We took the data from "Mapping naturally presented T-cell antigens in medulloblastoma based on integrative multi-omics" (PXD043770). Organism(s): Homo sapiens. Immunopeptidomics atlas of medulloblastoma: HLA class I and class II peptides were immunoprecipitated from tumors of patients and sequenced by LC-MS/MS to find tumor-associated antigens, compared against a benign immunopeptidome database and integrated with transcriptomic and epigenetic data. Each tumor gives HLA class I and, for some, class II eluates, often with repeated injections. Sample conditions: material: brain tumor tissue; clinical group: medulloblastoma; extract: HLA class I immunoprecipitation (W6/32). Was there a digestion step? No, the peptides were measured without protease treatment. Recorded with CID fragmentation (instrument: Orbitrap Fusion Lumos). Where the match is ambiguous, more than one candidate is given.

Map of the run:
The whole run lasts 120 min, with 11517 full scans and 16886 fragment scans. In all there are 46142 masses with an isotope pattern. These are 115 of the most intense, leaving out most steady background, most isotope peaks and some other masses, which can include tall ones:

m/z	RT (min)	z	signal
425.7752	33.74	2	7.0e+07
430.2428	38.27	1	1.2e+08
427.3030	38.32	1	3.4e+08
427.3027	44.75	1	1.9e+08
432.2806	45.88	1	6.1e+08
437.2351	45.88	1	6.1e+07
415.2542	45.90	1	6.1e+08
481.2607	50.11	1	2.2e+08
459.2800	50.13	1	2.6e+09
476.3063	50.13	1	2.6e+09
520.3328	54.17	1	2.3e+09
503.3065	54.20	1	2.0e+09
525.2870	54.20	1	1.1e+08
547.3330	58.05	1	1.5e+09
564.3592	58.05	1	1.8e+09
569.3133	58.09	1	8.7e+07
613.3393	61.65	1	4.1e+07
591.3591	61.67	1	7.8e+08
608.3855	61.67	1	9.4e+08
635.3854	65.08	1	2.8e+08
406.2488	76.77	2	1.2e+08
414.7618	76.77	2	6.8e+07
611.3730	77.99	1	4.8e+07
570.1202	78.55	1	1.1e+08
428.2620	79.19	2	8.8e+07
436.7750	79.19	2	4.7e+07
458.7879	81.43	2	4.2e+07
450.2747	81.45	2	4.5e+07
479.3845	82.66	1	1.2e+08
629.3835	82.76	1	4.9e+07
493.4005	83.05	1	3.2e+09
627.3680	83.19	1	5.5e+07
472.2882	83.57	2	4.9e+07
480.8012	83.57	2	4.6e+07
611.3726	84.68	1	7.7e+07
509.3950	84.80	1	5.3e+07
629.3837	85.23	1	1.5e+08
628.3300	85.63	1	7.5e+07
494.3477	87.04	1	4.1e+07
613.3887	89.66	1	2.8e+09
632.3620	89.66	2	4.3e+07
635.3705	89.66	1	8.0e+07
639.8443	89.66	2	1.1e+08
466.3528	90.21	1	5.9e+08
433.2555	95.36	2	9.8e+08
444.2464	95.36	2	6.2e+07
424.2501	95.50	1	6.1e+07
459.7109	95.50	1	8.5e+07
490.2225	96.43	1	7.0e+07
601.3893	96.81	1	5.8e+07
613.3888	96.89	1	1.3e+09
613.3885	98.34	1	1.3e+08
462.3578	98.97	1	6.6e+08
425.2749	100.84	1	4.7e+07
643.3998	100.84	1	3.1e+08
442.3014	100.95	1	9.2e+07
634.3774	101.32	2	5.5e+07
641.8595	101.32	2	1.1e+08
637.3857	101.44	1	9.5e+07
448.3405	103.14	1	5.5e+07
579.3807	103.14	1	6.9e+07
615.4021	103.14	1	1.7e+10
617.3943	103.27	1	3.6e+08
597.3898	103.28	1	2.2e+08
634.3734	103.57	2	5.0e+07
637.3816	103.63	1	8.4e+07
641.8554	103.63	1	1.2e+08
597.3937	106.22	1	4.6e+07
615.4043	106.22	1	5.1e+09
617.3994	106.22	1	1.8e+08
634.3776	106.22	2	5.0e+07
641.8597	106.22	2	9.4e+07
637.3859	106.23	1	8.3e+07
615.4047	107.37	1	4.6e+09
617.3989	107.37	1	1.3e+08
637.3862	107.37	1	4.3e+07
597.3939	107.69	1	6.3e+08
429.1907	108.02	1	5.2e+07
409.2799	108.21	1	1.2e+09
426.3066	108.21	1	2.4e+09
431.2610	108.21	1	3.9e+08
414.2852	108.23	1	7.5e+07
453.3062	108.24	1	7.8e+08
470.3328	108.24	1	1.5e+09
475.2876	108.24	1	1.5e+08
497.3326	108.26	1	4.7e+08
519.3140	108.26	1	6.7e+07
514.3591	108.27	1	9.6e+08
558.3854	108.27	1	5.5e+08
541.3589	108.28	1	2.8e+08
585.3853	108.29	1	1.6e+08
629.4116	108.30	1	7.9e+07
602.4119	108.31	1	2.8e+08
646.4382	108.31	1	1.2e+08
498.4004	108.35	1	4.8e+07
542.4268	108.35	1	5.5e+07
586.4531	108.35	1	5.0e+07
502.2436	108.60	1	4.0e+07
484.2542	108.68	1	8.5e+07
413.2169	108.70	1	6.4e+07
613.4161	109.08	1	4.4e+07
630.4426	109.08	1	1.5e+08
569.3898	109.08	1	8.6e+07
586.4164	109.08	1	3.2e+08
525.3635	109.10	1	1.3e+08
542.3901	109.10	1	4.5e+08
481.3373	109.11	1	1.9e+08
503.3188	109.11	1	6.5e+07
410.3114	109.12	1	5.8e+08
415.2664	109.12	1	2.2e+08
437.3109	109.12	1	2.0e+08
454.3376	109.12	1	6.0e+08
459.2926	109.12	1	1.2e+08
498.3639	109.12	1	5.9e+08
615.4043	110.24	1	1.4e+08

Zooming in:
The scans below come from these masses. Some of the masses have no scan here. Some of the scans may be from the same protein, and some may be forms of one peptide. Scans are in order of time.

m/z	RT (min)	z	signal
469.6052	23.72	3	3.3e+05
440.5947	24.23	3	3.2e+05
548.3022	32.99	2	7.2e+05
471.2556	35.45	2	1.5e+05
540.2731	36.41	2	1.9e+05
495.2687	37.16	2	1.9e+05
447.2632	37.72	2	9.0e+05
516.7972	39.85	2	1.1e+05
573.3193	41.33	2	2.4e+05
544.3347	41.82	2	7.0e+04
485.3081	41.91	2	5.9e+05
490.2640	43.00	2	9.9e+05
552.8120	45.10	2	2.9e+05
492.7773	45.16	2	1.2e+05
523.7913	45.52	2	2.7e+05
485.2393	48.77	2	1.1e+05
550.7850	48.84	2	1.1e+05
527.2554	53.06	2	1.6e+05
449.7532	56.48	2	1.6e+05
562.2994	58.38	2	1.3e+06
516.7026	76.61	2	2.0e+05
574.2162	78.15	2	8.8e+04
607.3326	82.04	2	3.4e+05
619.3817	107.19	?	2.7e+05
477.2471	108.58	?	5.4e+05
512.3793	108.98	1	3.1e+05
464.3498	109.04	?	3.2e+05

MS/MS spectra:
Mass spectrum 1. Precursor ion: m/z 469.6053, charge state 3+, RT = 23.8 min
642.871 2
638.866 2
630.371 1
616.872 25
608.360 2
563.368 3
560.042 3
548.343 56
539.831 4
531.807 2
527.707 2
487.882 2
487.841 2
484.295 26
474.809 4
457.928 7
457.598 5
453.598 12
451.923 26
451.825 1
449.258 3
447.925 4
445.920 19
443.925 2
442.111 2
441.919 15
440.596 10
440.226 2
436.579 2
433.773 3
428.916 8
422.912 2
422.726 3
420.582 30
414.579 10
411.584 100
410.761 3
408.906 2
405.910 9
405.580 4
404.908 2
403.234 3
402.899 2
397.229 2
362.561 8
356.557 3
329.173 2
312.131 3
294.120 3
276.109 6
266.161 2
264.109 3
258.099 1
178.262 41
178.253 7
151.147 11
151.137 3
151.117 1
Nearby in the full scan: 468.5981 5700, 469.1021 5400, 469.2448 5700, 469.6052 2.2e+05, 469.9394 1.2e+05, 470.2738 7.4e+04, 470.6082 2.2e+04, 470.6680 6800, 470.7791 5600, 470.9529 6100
Interpreted peaks: b3-H2O = 294.120, b3 = 312.131, y9+++ = 411.584, b7++ = 422.726, y6++ = 433.773, b4 = 440.226, y10+++ = 440.596, y7++ = 484.295, y8-NH3++ = 539.831, y8++ = 548.343, y4 = 563.368, y9-NH3++ = 608.360, y9++ = 616.872
Candidate: SSHKTFRIKRF 99%

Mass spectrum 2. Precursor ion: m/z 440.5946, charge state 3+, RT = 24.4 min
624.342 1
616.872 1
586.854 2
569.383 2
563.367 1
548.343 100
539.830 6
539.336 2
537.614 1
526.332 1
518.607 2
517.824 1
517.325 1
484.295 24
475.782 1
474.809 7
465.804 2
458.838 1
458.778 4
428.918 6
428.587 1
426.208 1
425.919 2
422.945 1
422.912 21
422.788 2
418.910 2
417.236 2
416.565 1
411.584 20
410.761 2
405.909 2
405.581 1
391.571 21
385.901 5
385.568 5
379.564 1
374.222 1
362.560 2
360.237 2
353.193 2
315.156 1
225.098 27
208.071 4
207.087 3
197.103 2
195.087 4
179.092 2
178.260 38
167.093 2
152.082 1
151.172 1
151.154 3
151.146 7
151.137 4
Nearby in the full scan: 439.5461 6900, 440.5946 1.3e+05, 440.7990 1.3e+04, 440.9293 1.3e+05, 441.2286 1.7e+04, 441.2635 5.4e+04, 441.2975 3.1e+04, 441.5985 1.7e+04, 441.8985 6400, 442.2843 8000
Compared with scan 1, the neutral mass is about 87.03 Da lighter. Recurring here: scan 1's y4, y7++, y8++, y9++ and y9+++. Shifted by that mass: that scan's b3 to 225.098 (b2 here), b4 to 353.193 (b3 here).
Interpreted peaks: a2 = 197.103, b2-H2O = 207.087, b2 = 225.098, b3 = 353.193, y5++ = 360.237, y9+++ = 411.584, y7-NH3++ = 475.782, y7++ = 484.295, y8-H2O++ = 539.336, y8-NH3++ = 539.830, y8++ = 548.343, y4 = 563.367, y9++ = 616.872
Candidate: SHKTFRIKRF 99%

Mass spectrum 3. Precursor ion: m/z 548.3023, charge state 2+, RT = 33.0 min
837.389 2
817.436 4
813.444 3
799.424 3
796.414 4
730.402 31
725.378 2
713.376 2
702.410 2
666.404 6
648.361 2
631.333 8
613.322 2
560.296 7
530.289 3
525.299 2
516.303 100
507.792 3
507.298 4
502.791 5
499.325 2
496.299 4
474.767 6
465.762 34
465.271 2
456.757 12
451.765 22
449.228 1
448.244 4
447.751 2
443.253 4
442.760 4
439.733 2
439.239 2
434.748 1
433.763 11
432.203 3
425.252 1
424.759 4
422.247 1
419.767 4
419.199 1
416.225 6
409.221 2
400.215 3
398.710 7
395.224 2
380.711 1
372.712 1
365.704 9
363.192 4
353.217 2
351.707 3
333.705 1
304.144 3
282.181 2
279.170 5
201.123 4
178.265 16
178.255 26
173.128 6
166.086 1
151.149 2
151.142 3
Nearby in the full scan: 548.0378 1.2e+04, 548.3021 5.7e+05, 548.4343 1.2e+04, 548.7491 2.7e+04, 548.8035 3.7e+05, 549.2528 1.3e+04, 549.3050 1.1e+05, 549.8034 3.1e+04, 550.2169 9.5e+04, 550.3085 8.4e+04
Interpreted peaks: y1 = 166.086, y2 = 279.170, b2 = 304.144, b6++ = 365.704, b7-H2O++ = 400.215, b7++ = 409.221, b3 = 432.203, b8-H2O++ = 456.757, y4 = 465.271, b8++ = 465.762, b4-CH4SO = 496.299, p-CH4SO++ = 516.303, b4 = 560.296, b5-H2O = 613.322, b5 = 631.333, b6-CH4SO = 666.404, a6 = 702.410, b6-NH3 = 713.376, b6 = 730.402, b7-H2O = 799.424, b7 = 817.436
Candidate: M[+15.9949]RQKAVSLF 99%

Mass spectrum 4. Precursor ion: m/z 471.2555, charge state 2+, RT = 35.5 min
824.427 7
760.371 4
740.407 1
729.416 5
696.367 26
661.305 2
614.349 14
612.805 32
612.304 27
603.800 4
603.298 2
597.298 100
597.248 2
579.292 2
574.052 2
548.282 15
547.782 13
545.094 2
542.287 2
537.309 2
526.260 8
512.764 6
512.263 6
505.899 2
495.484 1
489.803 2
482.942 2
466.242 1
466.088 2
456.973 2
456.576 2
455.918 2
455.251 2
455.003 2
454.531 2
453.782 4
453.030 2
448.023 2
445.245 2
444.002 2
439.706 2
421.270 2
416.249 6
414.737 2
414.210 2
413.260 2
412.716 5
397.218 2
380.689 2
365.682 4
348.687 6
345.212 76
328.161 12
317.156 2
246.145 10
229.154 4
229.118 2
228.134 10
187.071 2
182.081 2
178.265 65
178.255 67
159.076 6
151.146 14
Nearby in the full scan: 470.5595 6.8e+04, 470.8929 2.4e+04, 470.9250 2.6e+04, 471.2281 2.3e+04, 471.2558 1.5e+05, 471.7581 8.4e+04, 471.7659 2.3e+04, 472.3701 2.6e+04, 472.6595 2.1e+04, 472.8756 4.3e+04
Interpreted peaks: y2-H2O = 228.134, y2-NH3 = 229.118, y2 = 246.145, b3 = 328.161, y3 = 345.212, y4 = 416.249, b5 = 526.260, b6-H2O = 579.292, b6 = 597.298, y6 = 614.349, b7 = 696.367, b8 = 824.427
Candidate: AQQPTAVQV 99%

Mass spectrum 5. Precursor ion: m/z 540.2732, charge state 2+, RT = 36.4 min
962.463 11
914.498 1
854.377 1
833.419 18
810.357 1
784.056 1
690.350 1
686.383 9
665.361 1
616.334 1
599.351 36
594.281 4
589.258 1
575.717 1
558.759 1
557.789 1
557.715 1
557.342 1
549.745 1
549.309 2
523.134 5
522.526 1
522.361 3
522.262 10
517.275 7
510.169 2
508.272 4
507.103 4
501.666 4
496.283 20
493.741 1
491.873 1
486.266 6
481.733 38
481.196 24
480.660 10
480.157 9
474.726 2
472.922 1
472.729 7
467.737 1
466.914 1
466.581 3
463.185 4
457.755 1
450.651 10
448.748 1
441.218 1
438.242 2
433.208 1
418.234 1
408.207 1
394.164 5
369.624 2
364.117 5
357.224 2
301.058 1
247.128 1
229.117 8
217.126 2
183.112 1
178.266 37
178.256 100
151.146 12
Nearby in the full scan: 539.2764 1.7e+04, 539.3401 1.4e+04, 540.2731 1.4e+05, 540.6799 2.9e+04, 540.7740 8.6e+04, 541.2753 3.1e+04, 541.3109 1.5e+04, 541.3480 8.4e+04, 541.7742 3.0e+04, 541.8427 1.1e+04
Interpreted peaks: y2-H2O = 229.117, y2 = 247.128, b3 = 357.224, int SM[+15.9949]E = 364.117, y3 = 394.164, b7-H2O++ = 408.207, y4-H2O = 463.185, b8-H2O++ = 472.729, y4 = 481.196, b8++ = 481.733, b4 = 486.266, p-CH4SO++ = 508.272, y5 = 594.281, b5 = 599.351, b6 = 686.383, y7 = 810.357, b7 = 833.419, b8 = 962.463
Candidate: RISEISM[+15.9949]EV 99%

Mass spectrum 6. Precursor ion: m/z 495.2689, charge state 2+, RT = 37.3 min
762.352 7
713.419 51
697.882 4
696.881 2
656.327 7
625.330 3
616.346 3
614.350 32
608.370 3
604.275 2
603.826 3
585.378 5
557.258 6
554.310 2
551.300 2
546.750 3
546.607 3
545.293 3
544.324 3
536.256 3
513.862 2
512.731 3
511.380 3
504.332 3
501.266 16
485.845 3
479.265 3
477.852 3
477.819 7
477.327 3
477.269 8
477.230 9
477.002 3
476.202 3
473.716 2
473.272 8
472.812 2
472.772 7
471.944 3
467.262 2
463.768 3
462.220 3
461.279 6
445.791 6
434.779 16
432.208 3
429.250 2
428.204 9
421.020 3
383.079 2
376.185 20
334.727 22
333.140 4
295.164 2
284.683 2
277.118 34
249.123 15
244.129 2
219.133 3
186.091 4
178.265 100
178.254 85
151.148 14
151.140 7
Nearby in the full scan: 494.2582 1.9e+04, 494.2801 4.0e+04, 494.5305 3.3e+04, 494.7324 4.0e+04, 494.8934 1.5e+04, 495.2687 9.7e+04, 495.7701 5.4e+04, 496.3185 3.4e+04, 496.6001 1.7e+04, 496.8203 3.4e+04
Interpreted peaks: y2 = 244.129, a2 = 249.123, b2 = 277.118, b3 = 376.185, y4 = 501.266, y5 = 614.350, y6 = 713.419
Candidate: FEVIEKPQ 85%

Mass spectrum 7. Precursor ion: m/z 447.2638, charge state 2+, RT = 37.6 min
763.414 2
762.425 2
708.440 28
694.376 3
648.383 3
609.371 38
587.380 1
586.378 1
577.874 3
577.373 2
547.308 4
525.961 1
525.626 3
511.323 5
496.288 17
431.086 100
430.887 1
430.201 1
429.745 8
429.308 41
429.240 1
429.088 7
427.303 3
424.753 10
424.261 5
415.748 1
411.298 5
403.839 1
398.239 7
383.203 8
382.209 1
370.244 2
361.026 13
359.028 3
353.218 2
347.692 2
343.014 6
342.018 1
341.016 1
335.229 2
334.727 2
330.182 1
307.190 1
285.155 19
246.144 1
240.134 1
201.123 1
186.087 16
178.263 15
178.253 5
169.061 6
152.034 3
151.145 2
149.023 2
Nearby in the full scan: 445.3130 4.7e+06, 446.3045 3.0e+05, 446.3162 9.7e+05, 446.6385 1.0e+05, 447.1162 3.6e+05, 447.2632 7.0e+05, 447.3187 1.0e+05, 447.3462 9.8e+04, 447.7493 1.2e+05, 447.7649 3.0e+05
Interpreted peaks: b2-NH3 = 169.061, b2 = 186.087, y4-NH3++ = 240.134, y2 = 246.144, b3 = 285.155, a4 = 370.244, y3 = 383.203, b4 = 398.239, y4 = 496.288, b5 = 511.323, y5 = 609.371, b6 = 648.383, y6 = 708.440, b7 = 762.425
Candidate: GQVIIHNI 99%

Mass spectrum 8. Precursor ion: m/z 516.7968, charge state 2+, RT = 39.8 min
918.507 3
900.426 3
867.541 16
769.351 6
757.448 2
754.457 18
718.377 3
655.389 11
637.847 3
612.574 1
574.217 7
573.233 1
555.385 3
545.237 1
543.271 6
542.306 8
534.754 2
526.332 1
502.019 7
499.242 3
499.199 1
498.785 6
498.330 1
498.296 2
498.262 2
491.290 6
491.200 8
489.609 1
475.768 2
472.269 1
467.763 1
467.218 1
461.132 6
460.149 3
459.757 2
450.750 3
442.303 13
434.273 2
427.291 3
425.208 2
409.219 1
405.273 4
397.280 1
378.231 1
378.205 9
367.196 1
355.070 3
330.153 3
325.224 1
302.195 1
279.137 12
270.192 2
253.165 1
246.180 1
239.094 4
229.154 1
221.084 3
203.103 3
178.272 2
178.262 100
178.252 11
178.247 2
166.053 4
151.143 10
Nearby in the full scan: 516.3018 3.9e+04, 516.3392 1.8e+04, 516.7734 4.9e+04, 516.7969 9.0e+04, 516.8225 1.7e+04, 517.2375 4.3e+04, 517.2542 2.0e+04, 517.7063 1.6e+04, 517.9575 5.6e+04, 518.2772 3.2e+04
Interpreted peaks: y1 = 166.053, y2 = 279.137, y3 = 378.205, y4-CH4SO = 427.291, b8++ = 434.273, y4 = 491.290, b5 = 542.306, b6 = 655.389, b7 = 754.457, b8 = 867.541
Candidate: RQTGVIVLM[+15.9949] 98%

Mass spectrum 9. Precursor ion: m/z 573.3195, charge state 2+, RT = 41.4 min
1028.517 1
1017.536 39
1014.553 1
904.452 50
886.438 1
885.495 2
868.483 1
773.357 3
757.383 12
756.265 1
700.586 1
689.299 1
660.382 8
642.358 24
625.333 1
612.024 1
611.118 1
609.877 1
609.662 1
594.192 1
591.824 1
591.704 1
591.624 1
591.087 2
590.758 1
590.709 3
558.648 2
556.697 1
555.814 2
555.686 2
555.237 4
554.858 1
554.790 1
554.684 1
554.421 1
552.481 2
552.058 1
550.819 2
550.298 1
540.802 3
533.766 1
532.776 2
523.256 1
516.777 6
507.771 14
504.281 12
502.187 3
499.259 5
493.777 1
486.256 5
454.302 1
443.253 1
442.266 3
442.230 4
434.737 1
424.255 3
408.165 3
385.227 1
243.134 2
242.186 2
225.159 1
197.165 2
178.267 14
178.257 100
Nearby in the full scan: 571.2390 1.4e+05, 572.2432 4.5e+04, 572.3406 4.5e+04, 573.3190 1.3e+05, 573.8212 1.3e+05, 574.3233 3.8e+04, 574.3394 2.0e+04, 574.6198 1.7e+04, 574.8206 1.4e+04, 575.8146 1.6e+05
Interpreted peaks: b2-NH3 = 225.159, b2 = 242.186, y2-H2O = 243.134, b7-NH3++ = 434.737, b7++ = 443.253, y4 = 486.256, b8-NH3++ = 499.259, b4 = 504.281, b8++ = 507.771, y5-NH3 = 625.333, y5 = 642.358, b5 = 660.382, y6 = 757.383, b7 = 885.495, y7-H2O = 886.438, y7 = 904.452, y8 = 1017.536
Candidate: KLFDRPQEL 99%

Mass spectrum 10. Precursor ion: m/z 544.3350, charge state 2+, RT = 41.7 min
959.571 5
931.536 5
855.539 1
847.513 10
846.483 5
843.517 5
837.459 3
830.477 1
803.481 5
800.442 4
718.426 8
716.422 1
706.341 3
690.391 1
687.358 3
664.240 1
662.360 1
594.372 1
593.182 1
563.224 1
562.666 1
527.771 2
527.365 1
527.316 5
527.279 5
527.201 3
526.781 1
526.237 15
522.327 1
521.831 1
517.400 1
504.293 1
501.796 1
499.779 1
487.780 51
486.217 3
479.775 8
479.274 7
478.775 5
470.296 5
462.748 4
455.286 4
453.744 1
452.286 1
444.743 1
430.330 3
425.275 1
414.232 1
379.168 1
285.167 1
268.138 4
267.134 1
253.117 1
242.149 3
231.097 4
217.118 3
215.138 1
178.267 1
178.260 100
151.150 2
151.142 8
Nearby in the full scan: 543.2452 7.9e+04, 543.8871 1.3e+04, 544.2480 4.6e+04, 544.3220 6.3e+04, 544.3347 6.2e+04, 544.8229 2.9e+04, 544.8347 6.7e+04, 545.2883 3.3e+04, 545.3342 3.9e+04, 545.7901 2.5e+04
Interpreted peaks: y2 = 253.117, y6 = 718.426, y7 = 846.483, y8 = 959.571
Candidate: KIQPRVISF 90%

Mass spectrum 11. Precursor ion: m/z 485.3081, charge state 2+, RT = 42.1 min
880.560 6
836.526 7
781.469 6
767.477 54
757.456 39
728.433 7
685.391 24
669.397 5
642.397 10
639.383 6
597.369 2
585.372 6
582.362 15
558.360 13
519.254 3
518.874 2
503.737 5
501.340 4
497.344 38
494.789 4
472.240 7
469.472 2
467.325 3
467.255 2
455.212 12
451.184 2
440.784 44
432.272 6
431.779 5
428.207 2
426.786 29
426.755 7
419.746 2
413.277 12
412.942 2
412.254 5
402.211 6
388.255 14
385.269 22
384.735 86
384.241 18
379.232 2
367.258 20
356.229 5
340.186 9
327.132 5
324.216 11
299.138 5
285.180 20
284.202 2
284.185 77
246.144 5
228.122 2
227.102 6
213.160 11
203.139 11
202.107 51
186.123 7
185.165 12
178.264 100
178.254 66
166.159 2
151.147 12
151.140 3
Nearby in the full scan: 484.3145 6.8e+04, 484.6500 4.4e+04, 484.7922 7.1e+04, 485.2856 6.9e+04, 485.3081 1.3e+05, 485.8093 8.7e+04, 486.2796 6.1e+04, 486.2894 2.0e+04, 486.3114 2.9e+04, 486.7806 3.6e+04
Interpreted peaks: a2 = 185.165, y2 = 203.139, b2 = 213.160, int GIGK = 356.229, y8++ = 379.232, b8++ = 384.241, y4 = 388.255, b4 = 412.254, b9-H2O++ = 431.779, b9-NH3++ = 432.272, b9++ = 440.784, y5 = 501.340, y6 = 558.360, b6 = 582.362, b7 = 639.383, y7-NH3 = 669.397, y8 = 757.456, b8 = 767.477, b9 = 880.560
Candidate: VIAQGIGKLA 99%

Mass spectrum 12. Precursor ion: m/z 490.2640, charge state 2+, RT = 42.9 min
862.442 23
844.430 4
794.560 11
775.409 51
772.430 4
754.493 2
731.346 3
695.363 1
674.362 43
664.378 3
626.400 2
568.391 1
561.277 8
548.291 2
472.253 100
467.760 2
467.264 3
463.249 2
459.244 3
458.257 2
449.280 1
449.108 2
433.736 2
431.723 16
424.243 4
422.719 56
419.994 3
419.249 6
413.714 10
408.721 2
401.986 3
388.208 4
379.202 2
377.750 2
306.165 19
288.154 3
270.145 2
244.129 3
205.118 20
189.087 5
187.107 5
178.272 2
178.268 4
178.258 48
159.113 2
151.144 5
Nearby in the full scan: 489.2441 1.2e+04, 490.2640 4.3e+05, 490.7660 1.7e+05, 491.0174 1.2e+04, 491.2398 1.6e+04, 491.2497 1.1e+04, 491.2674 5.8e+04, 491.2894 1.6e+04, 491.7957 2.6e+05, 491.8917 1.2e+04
Interpreted peaks: y2-H2O = 187.107, int TS = 189.087, y2 = 205.118, y3-H2O = 288.154, y3 = 306.165, b6-H2O++ = 379.202, b6++ = 388.208, y4 = 419.249, b7-H2O++ = 422.719, b7++ = 431.723, y5 = 548.291, b4 = 561.277, b5 = 674.362, y6 = 695.363, b6 = 775.409, b7-H2O = 844.430, b7 = 862.442
Candidate: RQFEITSV 99%

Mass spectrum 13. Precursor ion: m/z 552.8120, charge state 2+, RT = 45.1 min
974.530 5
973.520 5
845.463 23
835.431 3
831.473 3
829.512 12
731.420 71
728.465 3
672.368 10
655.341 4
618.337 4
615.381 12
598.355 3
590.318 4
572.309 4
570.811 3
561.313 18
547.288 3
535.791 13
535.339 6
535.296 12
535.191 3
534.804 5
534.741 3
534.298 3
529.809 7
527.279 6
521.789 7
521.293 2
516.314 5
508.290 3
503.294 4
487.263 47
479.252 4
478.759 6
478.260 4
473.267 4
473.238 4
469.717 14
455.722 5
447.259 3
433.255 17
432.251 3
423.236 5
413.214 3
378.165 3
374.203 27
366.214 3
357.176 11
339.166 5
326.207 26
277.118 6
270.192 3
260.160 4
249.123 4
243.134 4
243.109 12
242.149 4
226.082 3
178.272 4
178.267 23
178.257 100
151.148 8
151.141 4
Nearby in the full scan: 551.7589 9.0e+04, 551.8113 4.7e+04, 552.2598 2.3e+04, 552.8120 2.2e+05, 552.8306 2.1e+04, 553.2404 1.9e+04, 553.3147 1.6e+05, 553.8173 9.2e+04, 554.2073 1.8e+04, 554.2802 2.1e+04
Interpreted peaks: y2-H2O = 242.149, int NQ = 243.109, y2-NH3 = 243.134, y2 = 260.160, b2 = 270.192, y3-NH3 = 357.176, b6++ = 366.214, y3 = 374.203, int QGIN = 413.214, b7++ = 423.236, b3 = 433.255, b8-H2O++ = 478.260, b8++ = 487.263, y5-NH3 = 527.279, b4 = 561.313, b5 = 618.337, y6-NH3 = 655.341, y6 = 672.368, b6 = 731.420, y7 = 835.431, b7 = 845.463, b8 = 973.520, b8 iso1 = 974.530
Candidate: RLYQGINQL 99%

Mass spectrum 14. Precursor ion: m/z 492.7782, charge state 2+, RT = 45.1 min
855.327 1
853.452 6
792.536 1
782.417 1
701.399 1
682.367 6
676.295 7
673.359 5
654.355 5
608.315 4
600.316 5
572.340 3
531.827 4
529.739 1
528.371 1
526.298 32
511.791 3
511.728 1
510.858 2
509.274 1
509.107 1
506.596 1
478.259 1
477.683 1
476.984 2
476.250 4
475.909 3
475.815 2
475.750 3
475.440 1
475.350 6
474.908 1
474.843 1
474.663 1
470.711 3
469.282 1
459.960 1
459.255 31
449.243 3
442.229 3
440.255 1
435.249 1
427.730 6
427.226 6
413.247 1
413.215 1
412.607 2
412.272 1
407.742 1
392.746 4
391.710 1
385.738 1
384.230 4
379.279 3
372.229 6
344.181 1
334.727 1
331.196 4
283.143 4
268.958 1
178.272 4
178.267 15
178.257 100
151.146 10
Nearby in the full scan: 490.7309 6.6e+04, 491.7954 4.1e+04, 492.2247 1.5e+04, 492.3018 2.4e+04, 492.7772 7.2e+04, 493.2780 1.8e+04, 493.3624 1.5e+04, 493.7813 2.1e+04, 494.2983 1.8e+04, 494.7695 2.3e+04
Interpreted peaks: y3 = 331.196, b4 = 413.215, int QNAI = 427.226, y4-NH3 = 442.229, y4 = 459.255, b5-NH3 = 509.274, b5 = 526.298, y5 = 572.340, b6 = 654.355, b7 = 782.417, b8 = 853.452
Candidate: VQNAIQQAI 99%

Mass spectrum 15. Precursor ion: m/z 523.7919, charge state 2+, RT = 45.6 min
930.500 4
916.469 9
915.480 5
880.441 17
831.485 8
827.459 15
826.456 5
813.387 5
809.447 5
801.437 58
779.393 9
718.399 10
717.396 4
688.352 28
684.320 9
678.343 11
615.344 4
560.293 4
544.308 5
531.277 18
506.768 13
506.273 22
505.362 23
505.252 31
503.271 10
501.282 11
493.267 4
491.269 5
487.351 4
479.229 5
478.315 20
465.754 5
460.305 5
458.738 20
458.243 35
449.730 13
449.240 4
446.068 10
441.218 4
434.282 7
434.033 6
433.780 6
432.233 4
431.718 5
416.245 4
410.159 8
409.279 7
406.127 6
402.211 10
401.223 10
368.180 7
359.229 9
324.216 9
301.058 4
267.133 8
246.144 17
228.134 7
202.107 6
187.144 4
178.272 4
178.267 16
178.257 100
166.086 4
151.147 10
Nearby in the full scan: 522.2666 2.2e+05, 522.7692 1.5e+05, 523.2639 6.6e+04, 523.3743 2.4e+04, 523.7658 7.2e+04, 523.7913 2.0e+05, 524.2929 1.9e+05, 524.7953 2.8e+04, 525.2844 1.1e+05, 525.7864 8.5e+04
Interpreted peaks: y2-H2O = 228.134, y2 = 246.144, y3 = 359.229, b7++ = 401.223, b3 = 432.233, b8-H2O++ = 449.240, b8-NH3++ = 449.730, b8++ = 458.243, b4 = 503.271, y5 = 544.308, b5 = 560.293, y6 = 615.344, b6 = 688.352, b7 = 801.437, b8 = 915.480
Candidate: RQFAGQINL 99%

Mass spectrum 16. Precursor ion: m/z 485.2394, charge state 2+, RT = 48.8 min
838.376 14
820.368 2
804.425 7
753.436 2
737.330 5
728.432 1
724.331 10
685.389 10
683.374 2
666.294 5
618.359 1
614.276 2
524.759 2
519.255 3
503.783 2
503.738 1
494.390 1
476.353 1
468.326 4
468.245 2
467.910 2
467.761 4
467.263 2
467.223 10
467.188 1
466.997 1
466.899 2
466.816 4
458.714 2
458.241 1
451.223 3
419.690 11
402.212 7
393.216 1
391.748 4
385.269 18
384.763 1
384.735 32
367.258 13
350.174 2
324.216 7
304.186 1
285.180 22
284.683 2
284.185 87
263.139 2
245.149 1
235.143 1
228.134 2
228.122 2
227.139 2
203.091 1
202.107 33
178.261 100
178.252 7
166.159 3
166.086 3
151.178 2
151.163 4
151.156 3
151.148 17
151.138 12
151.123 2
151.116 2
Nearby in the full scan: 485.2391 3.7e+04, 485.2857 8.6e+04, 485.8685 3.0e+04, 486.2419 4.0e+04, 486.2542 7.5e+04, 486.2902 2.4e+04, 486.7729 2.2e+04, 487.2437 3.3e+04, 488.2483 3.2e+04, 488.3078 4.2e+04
Interpreted peaks: b2 = 228.134, y3 = 304.186, y4 = 451.223, b5 = 519.255, b6 = 666.294, y7-H2O = 724.331, b7 = 737.330, b8-H2O = 820.368, b8 = 838.376
Candidate: VQGSFM[+15.9949]ATI 90%

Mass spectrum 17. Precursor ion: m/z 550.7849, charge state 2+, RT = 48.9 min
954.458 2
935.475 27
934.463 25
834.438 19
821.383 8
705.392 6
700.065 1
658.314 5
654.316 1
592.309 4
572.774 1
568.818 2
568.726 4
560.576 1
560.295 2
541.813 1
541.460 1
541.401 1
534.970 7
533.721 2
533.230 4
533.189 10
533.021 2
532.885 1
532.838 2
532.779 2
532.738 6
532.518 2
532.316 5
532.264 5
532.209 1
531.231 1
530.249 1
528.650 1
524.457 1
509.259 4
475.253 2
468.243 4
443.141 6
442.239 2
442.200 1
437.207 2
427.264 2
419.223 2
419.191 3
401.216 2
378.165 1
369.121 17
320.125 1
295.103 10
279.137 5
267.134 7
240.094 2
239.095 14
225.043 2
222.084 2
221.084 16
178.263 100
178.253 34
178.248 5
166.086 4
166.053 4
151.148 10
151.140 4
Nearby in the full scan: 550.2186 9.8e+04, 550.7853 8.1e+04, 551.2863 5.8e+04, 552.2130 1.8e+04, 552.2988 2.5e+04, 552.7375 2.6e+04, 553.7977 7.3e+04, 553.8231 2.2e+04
Interpreted peaks: y1 = 166.086, y2 = 267.134, y3-H2O = 378.165, b8++ = 468.243, y4 = 509.259, b5 = 592.309, b6 = 705.392, b7 = 834.438, b8 = 935.475, y8-H2O = 954.458
Candidate: KTFSQLETF 90%

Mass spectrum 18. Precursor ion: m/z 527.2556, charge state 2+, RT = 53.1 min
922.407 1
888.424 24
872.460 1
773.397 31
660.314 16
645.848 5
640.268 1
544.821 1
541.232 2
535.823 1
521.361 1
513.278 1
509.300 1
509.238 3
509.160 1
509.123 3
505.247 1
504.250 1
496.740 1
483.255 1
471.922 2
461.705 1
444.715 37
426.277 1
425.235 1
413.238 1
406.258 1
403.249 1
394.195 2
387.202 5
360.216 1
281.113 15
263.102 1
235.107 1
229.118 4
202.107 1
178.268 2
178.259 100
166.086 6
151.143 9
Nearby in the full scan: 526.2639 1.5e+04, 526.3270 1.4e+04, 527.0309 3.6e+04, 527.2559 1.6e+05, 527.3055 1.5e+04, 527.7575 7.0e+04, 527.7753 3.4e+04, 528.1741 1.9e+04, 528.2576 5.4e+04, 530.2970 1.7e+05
Interpreted peaks: y1 = 166.086, int DI = 229.118, y2-H2O = 263.102, y2 = 281.113, b7++ = 387.202, y3 = 394.195, b8++ = 444.715, b5 = 513.278, y4 = 541.232, b6 = 660.314, b7 = 773.397, b8 = 888.424
Candidate: GRADIM[+15.9949]IDF 99%

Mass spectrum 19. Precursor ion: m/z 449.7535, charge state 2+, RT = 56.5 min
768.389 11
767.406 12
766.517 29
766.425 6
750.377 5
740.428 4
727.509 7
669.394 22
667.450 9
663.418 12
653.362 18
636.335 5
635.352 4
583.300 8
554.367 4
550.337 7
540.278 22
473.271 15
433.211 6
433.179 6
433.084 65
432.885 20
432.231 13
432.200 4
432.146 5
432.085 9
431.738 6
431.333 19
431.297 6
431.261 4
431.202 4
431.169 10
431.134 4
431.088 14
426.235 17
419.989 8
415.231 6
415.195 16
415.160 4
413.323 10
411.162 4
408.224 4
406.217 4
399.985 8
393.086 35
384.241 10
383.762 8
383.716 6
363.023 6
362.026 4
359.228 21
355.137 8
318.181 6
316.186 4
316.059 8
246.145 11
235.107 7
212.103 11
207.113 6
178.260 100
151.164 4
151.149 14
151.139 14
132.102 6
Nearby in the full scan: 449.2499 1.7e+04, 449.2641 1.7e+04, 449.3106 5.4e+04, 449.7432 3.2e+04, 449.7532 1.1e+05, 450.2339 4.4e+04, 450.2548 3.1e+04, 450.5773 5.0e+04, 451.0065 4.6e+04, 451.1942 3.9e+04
Interpreted peaks: y1 = 132.102, b3-H2O = 212.103, y2 = 246.145, y3 = 359.228, b5-H2O = 408.224, b5 = 426.235, y4 = 473.271, b6 = 540.278, b7-H2O = 635.352, b7-NH3 = 636.335, b7 = 653.362, y6 = 669.394, y7 = 740.428, b8-NH3 = 750.377, b8 = 767.406
Candidate: GTAPVNLNI 99%

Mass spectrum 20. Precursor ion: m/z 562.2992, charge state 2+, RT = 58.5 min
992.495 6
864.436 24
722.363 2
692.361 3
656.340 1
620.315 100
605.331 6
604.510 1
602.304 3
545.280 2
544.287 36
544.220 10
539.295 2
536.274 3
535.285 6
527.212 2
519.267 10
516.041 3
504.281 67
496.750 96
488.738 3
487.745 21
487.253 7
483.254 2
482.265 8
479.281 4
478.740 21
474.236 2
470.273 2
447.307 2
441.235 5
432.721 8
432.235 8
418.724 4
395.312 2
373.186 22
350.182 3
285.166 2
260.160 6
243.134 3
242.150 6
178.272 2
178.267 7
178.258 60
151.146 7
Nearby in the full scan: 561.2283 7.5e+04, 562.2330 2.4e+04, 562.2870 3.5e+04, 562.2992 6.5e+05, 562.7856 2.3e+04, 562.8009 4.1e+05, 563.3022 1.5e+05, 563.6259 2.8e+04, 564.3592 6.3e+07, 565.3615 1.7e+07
Interpreted peaks: y2-H2O = 242.150, y2-NH3 = 243.134, y2 = 260.160, b2 = 285.166, b6-H2O++ = 350.182, int PFQ = 373.186, b3 = 432.235, b7++ = 432.721, int TPFQ = 474.236, y4-NH3 = 487.253, b8-H2O++ = 487.745, b8++ = 496.750, y4 = 504.281, b4 = 519.267, b5-H2O = 602.304, y5 = 605.331, b5 = 620.315, y6 = 692.361, b7 = 864.436, b8 = 992.495
Candidate: RQFSTPFQL 99%

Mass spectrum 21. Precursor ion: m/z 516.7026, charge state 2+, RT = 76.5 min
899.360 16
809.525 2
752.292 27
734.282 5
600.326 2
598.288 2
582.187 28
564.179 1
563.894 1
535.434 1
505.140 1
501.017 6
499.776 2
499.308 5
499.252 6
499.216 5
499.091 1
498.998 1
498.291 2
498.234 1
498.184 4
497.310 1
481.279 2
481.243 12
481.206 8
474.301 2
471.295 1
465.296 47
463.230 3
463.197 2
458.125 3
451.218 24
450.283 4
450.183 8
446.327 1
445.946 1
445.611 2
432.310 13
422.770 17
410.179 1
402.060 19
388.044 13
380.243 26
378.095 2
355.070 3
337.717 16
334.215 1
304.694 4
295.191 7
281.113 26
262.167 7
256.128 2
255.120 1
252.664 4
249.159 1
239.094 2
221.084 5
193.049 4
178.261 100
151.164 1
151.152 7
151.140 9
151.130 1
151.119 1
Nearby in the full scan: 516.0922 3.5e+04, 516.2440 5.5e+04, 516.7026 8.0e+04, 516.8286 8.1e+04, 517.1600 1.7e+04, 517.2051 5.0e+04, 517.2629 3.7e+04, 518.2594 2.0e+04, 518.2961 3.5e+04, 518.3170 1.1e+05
Interpreted peaks: y2 = 281.113, b3 = 378.095, y4 = 451.218, b5-H2O = 564.179, b5 = 582.187, y5 = 598.288, b7-H2O = 734.282, b7 = 752.292, b8 = 899.360
Candidate: DDM[+15.9949]GFGLFD 99%

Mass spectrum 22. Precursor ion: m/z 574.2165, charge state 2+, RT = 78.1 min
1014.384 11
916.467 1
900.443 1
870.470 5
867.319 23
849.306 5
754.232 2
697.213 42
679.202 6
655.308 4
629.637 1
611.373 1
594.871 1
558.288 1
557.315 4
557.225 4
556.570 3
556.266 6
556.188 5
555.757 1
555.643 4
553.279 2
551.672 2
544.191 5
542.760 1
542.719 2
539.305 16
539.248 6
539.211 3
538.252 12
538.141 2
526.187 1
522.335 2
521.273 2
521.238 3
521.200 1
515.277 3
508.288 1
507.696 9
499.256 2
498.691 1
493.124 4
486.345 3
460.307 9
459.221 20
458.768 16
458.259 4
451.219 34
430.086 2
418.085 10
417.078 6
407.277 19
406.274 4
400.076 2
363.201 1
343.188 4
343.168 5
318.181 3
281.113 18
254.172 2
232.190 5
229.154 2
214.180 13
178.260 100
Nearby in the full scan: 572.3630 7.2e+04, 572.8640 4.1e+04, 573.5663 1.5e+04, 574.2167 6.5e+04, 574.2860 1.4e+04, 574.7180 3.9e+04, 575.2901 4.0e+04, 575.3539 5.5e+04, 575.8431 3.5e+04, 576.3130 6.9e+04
Relative to scan 21, this peptide measures about 115.03 Da heavier. Recurring here: that scan's y2 and y4. Moved by the same mass: that scan's b3 to 493.124 (b4 here), b5 to 697.213 (b6 here), b7 to 867.319 (b8 here), b8 to 1014.384 (b9 here).
Interpreted peaks: y2 = 281.113, int FGL = 318.181, y4 = 451.219, b4 = 493.124, y6 = 655.308, b6-H2O = 679.202, b6 = 697.213, b7 = 754.232, b8-H2O = 849.306, b8 = 867.319, b9 = 1014.384
Candidate: DDDM[+15.9949]GFGLFD 99%

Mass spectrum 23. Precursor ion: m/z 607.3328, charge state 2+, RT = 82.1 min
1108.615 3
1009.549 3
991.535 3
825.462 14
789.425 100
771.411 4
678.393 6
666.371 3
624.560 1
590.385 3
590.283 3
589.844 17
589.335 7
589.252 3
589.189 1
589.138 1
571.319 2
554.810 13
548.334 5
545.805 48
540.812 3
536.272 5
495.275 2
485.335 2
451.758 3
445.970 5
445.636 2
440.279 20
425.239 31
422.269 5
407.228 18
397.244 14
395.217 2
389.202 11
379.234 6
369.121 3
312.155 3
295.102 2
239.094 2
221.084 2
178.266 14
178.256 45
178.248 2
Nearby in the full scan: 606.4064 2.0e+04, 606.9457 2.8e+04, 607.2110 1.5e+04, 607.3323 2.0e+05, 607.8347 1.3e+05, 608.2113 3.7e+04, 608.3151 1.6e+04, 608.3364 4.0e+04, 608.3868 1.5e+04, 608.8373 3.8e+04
Interpreted peaks: b3 = 312.155, y4 = 389.202, y7++ = 395.217, a4 = 397.244, b4-H2O = 407.228, b4 = 425.239, y8++ = 451.758, y9++ = 495.275, y5 = 536.272, b10-H2O++ = 545.805, b10++ = 554.810, b6 = 678.393, y7-H2O = 771.411, y7 = 789.425, b7 = 825.462, b9-H2O = 991.535, b9 = 1009.549, b10 = 1108.615
Candidate: [-17.0265]-QLSLPRFPSVS 99%

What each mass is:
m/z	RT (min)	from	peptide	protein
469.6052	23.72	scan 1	SSHKTFRIKRF	RPL39
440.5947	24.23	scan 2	SHKTFRIKRF	RPL39
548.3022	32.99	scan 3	M[+15.9949]RQKAVSLF	IFI6
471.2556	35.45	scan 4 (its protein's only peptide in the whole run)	AQQPTAVQV	NFYC (rests on one peptide)
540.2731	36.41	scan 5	RISEISM[+15.9949]EV	LAMA2
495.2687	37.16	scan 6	FEVIEKPQ	ATP5PF
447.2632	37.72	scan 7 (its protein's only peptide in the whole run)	GQVIIHNI	WDR36 (rests on one peptide)
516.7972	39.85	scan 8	RQTGVIVLM[+15.9949]	MSH2
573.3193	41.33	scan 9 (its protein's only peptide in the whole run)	KLFDRPQEL	DENND4C (rests on one peptide)
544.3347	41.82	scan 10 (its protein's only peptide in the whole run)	KIQPRVISF	COPS4 (rests on one peptide)
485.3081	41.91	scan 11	VIAQGIGKLA	RPLP2
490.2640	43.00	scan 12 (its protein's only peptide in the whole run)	RQFEITSV	SVIL (rests on one peptide)
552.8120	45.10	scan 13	RLYQGINQL	MSH2
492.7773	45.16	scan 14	VQNAIQQAI	PALM2AKAP2
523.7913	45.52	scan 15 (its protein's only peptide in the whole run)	RQFAGQINL	STARD8 (rests on one peptide)
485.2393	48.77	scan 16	VQGSFM[+15.9949]ATI	GLYR1
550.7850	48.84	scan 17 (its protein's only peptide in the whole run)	KTFSQLETF	BBS12 (rests on one peptide)
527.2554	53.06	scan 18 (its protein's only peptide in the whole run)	GRADIM[+15.9949]IDF	MMP11 (rests on one peptide)
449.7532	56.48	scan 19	GTAPVNLNI	FIP1L1
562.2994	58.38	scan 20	RQFSTPFQL	POGZ
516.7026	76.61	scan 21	DDM[+15.9949]GFGLFD	RPLP2 (or a close relative)
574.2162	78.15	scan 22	DDDM[+15.9949]GFGLFD	RPLP2 (or a close relative)
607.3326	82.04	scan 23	[-17.0265]-QLSLPRFPSVS	PRR4
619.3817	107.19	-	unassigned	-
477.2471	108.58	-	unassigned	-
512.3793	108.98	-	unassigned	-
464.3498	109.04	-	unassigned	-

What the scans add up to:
- Scans 1 and 2: 2 peptides of Large ribosomal subunit protein eL39 (RPL39, P62891). These scans cover residues 2-12 of its 51 residues.
- Scans 8 and 13: 2 peptides of DNA mismatch repair protein Msh2 (MSH2, P43246). These scans cover residues 406-414 and 680-688 of its 934 residues.
- Scans 11, 21 and 22: 3 peptides of Large ribosomal subunit protein P2 (RPLP2, P05387). These scans cover residues 54-63 and 106-115 of its 115 residues. 2 of the peptides could also come from a close relative.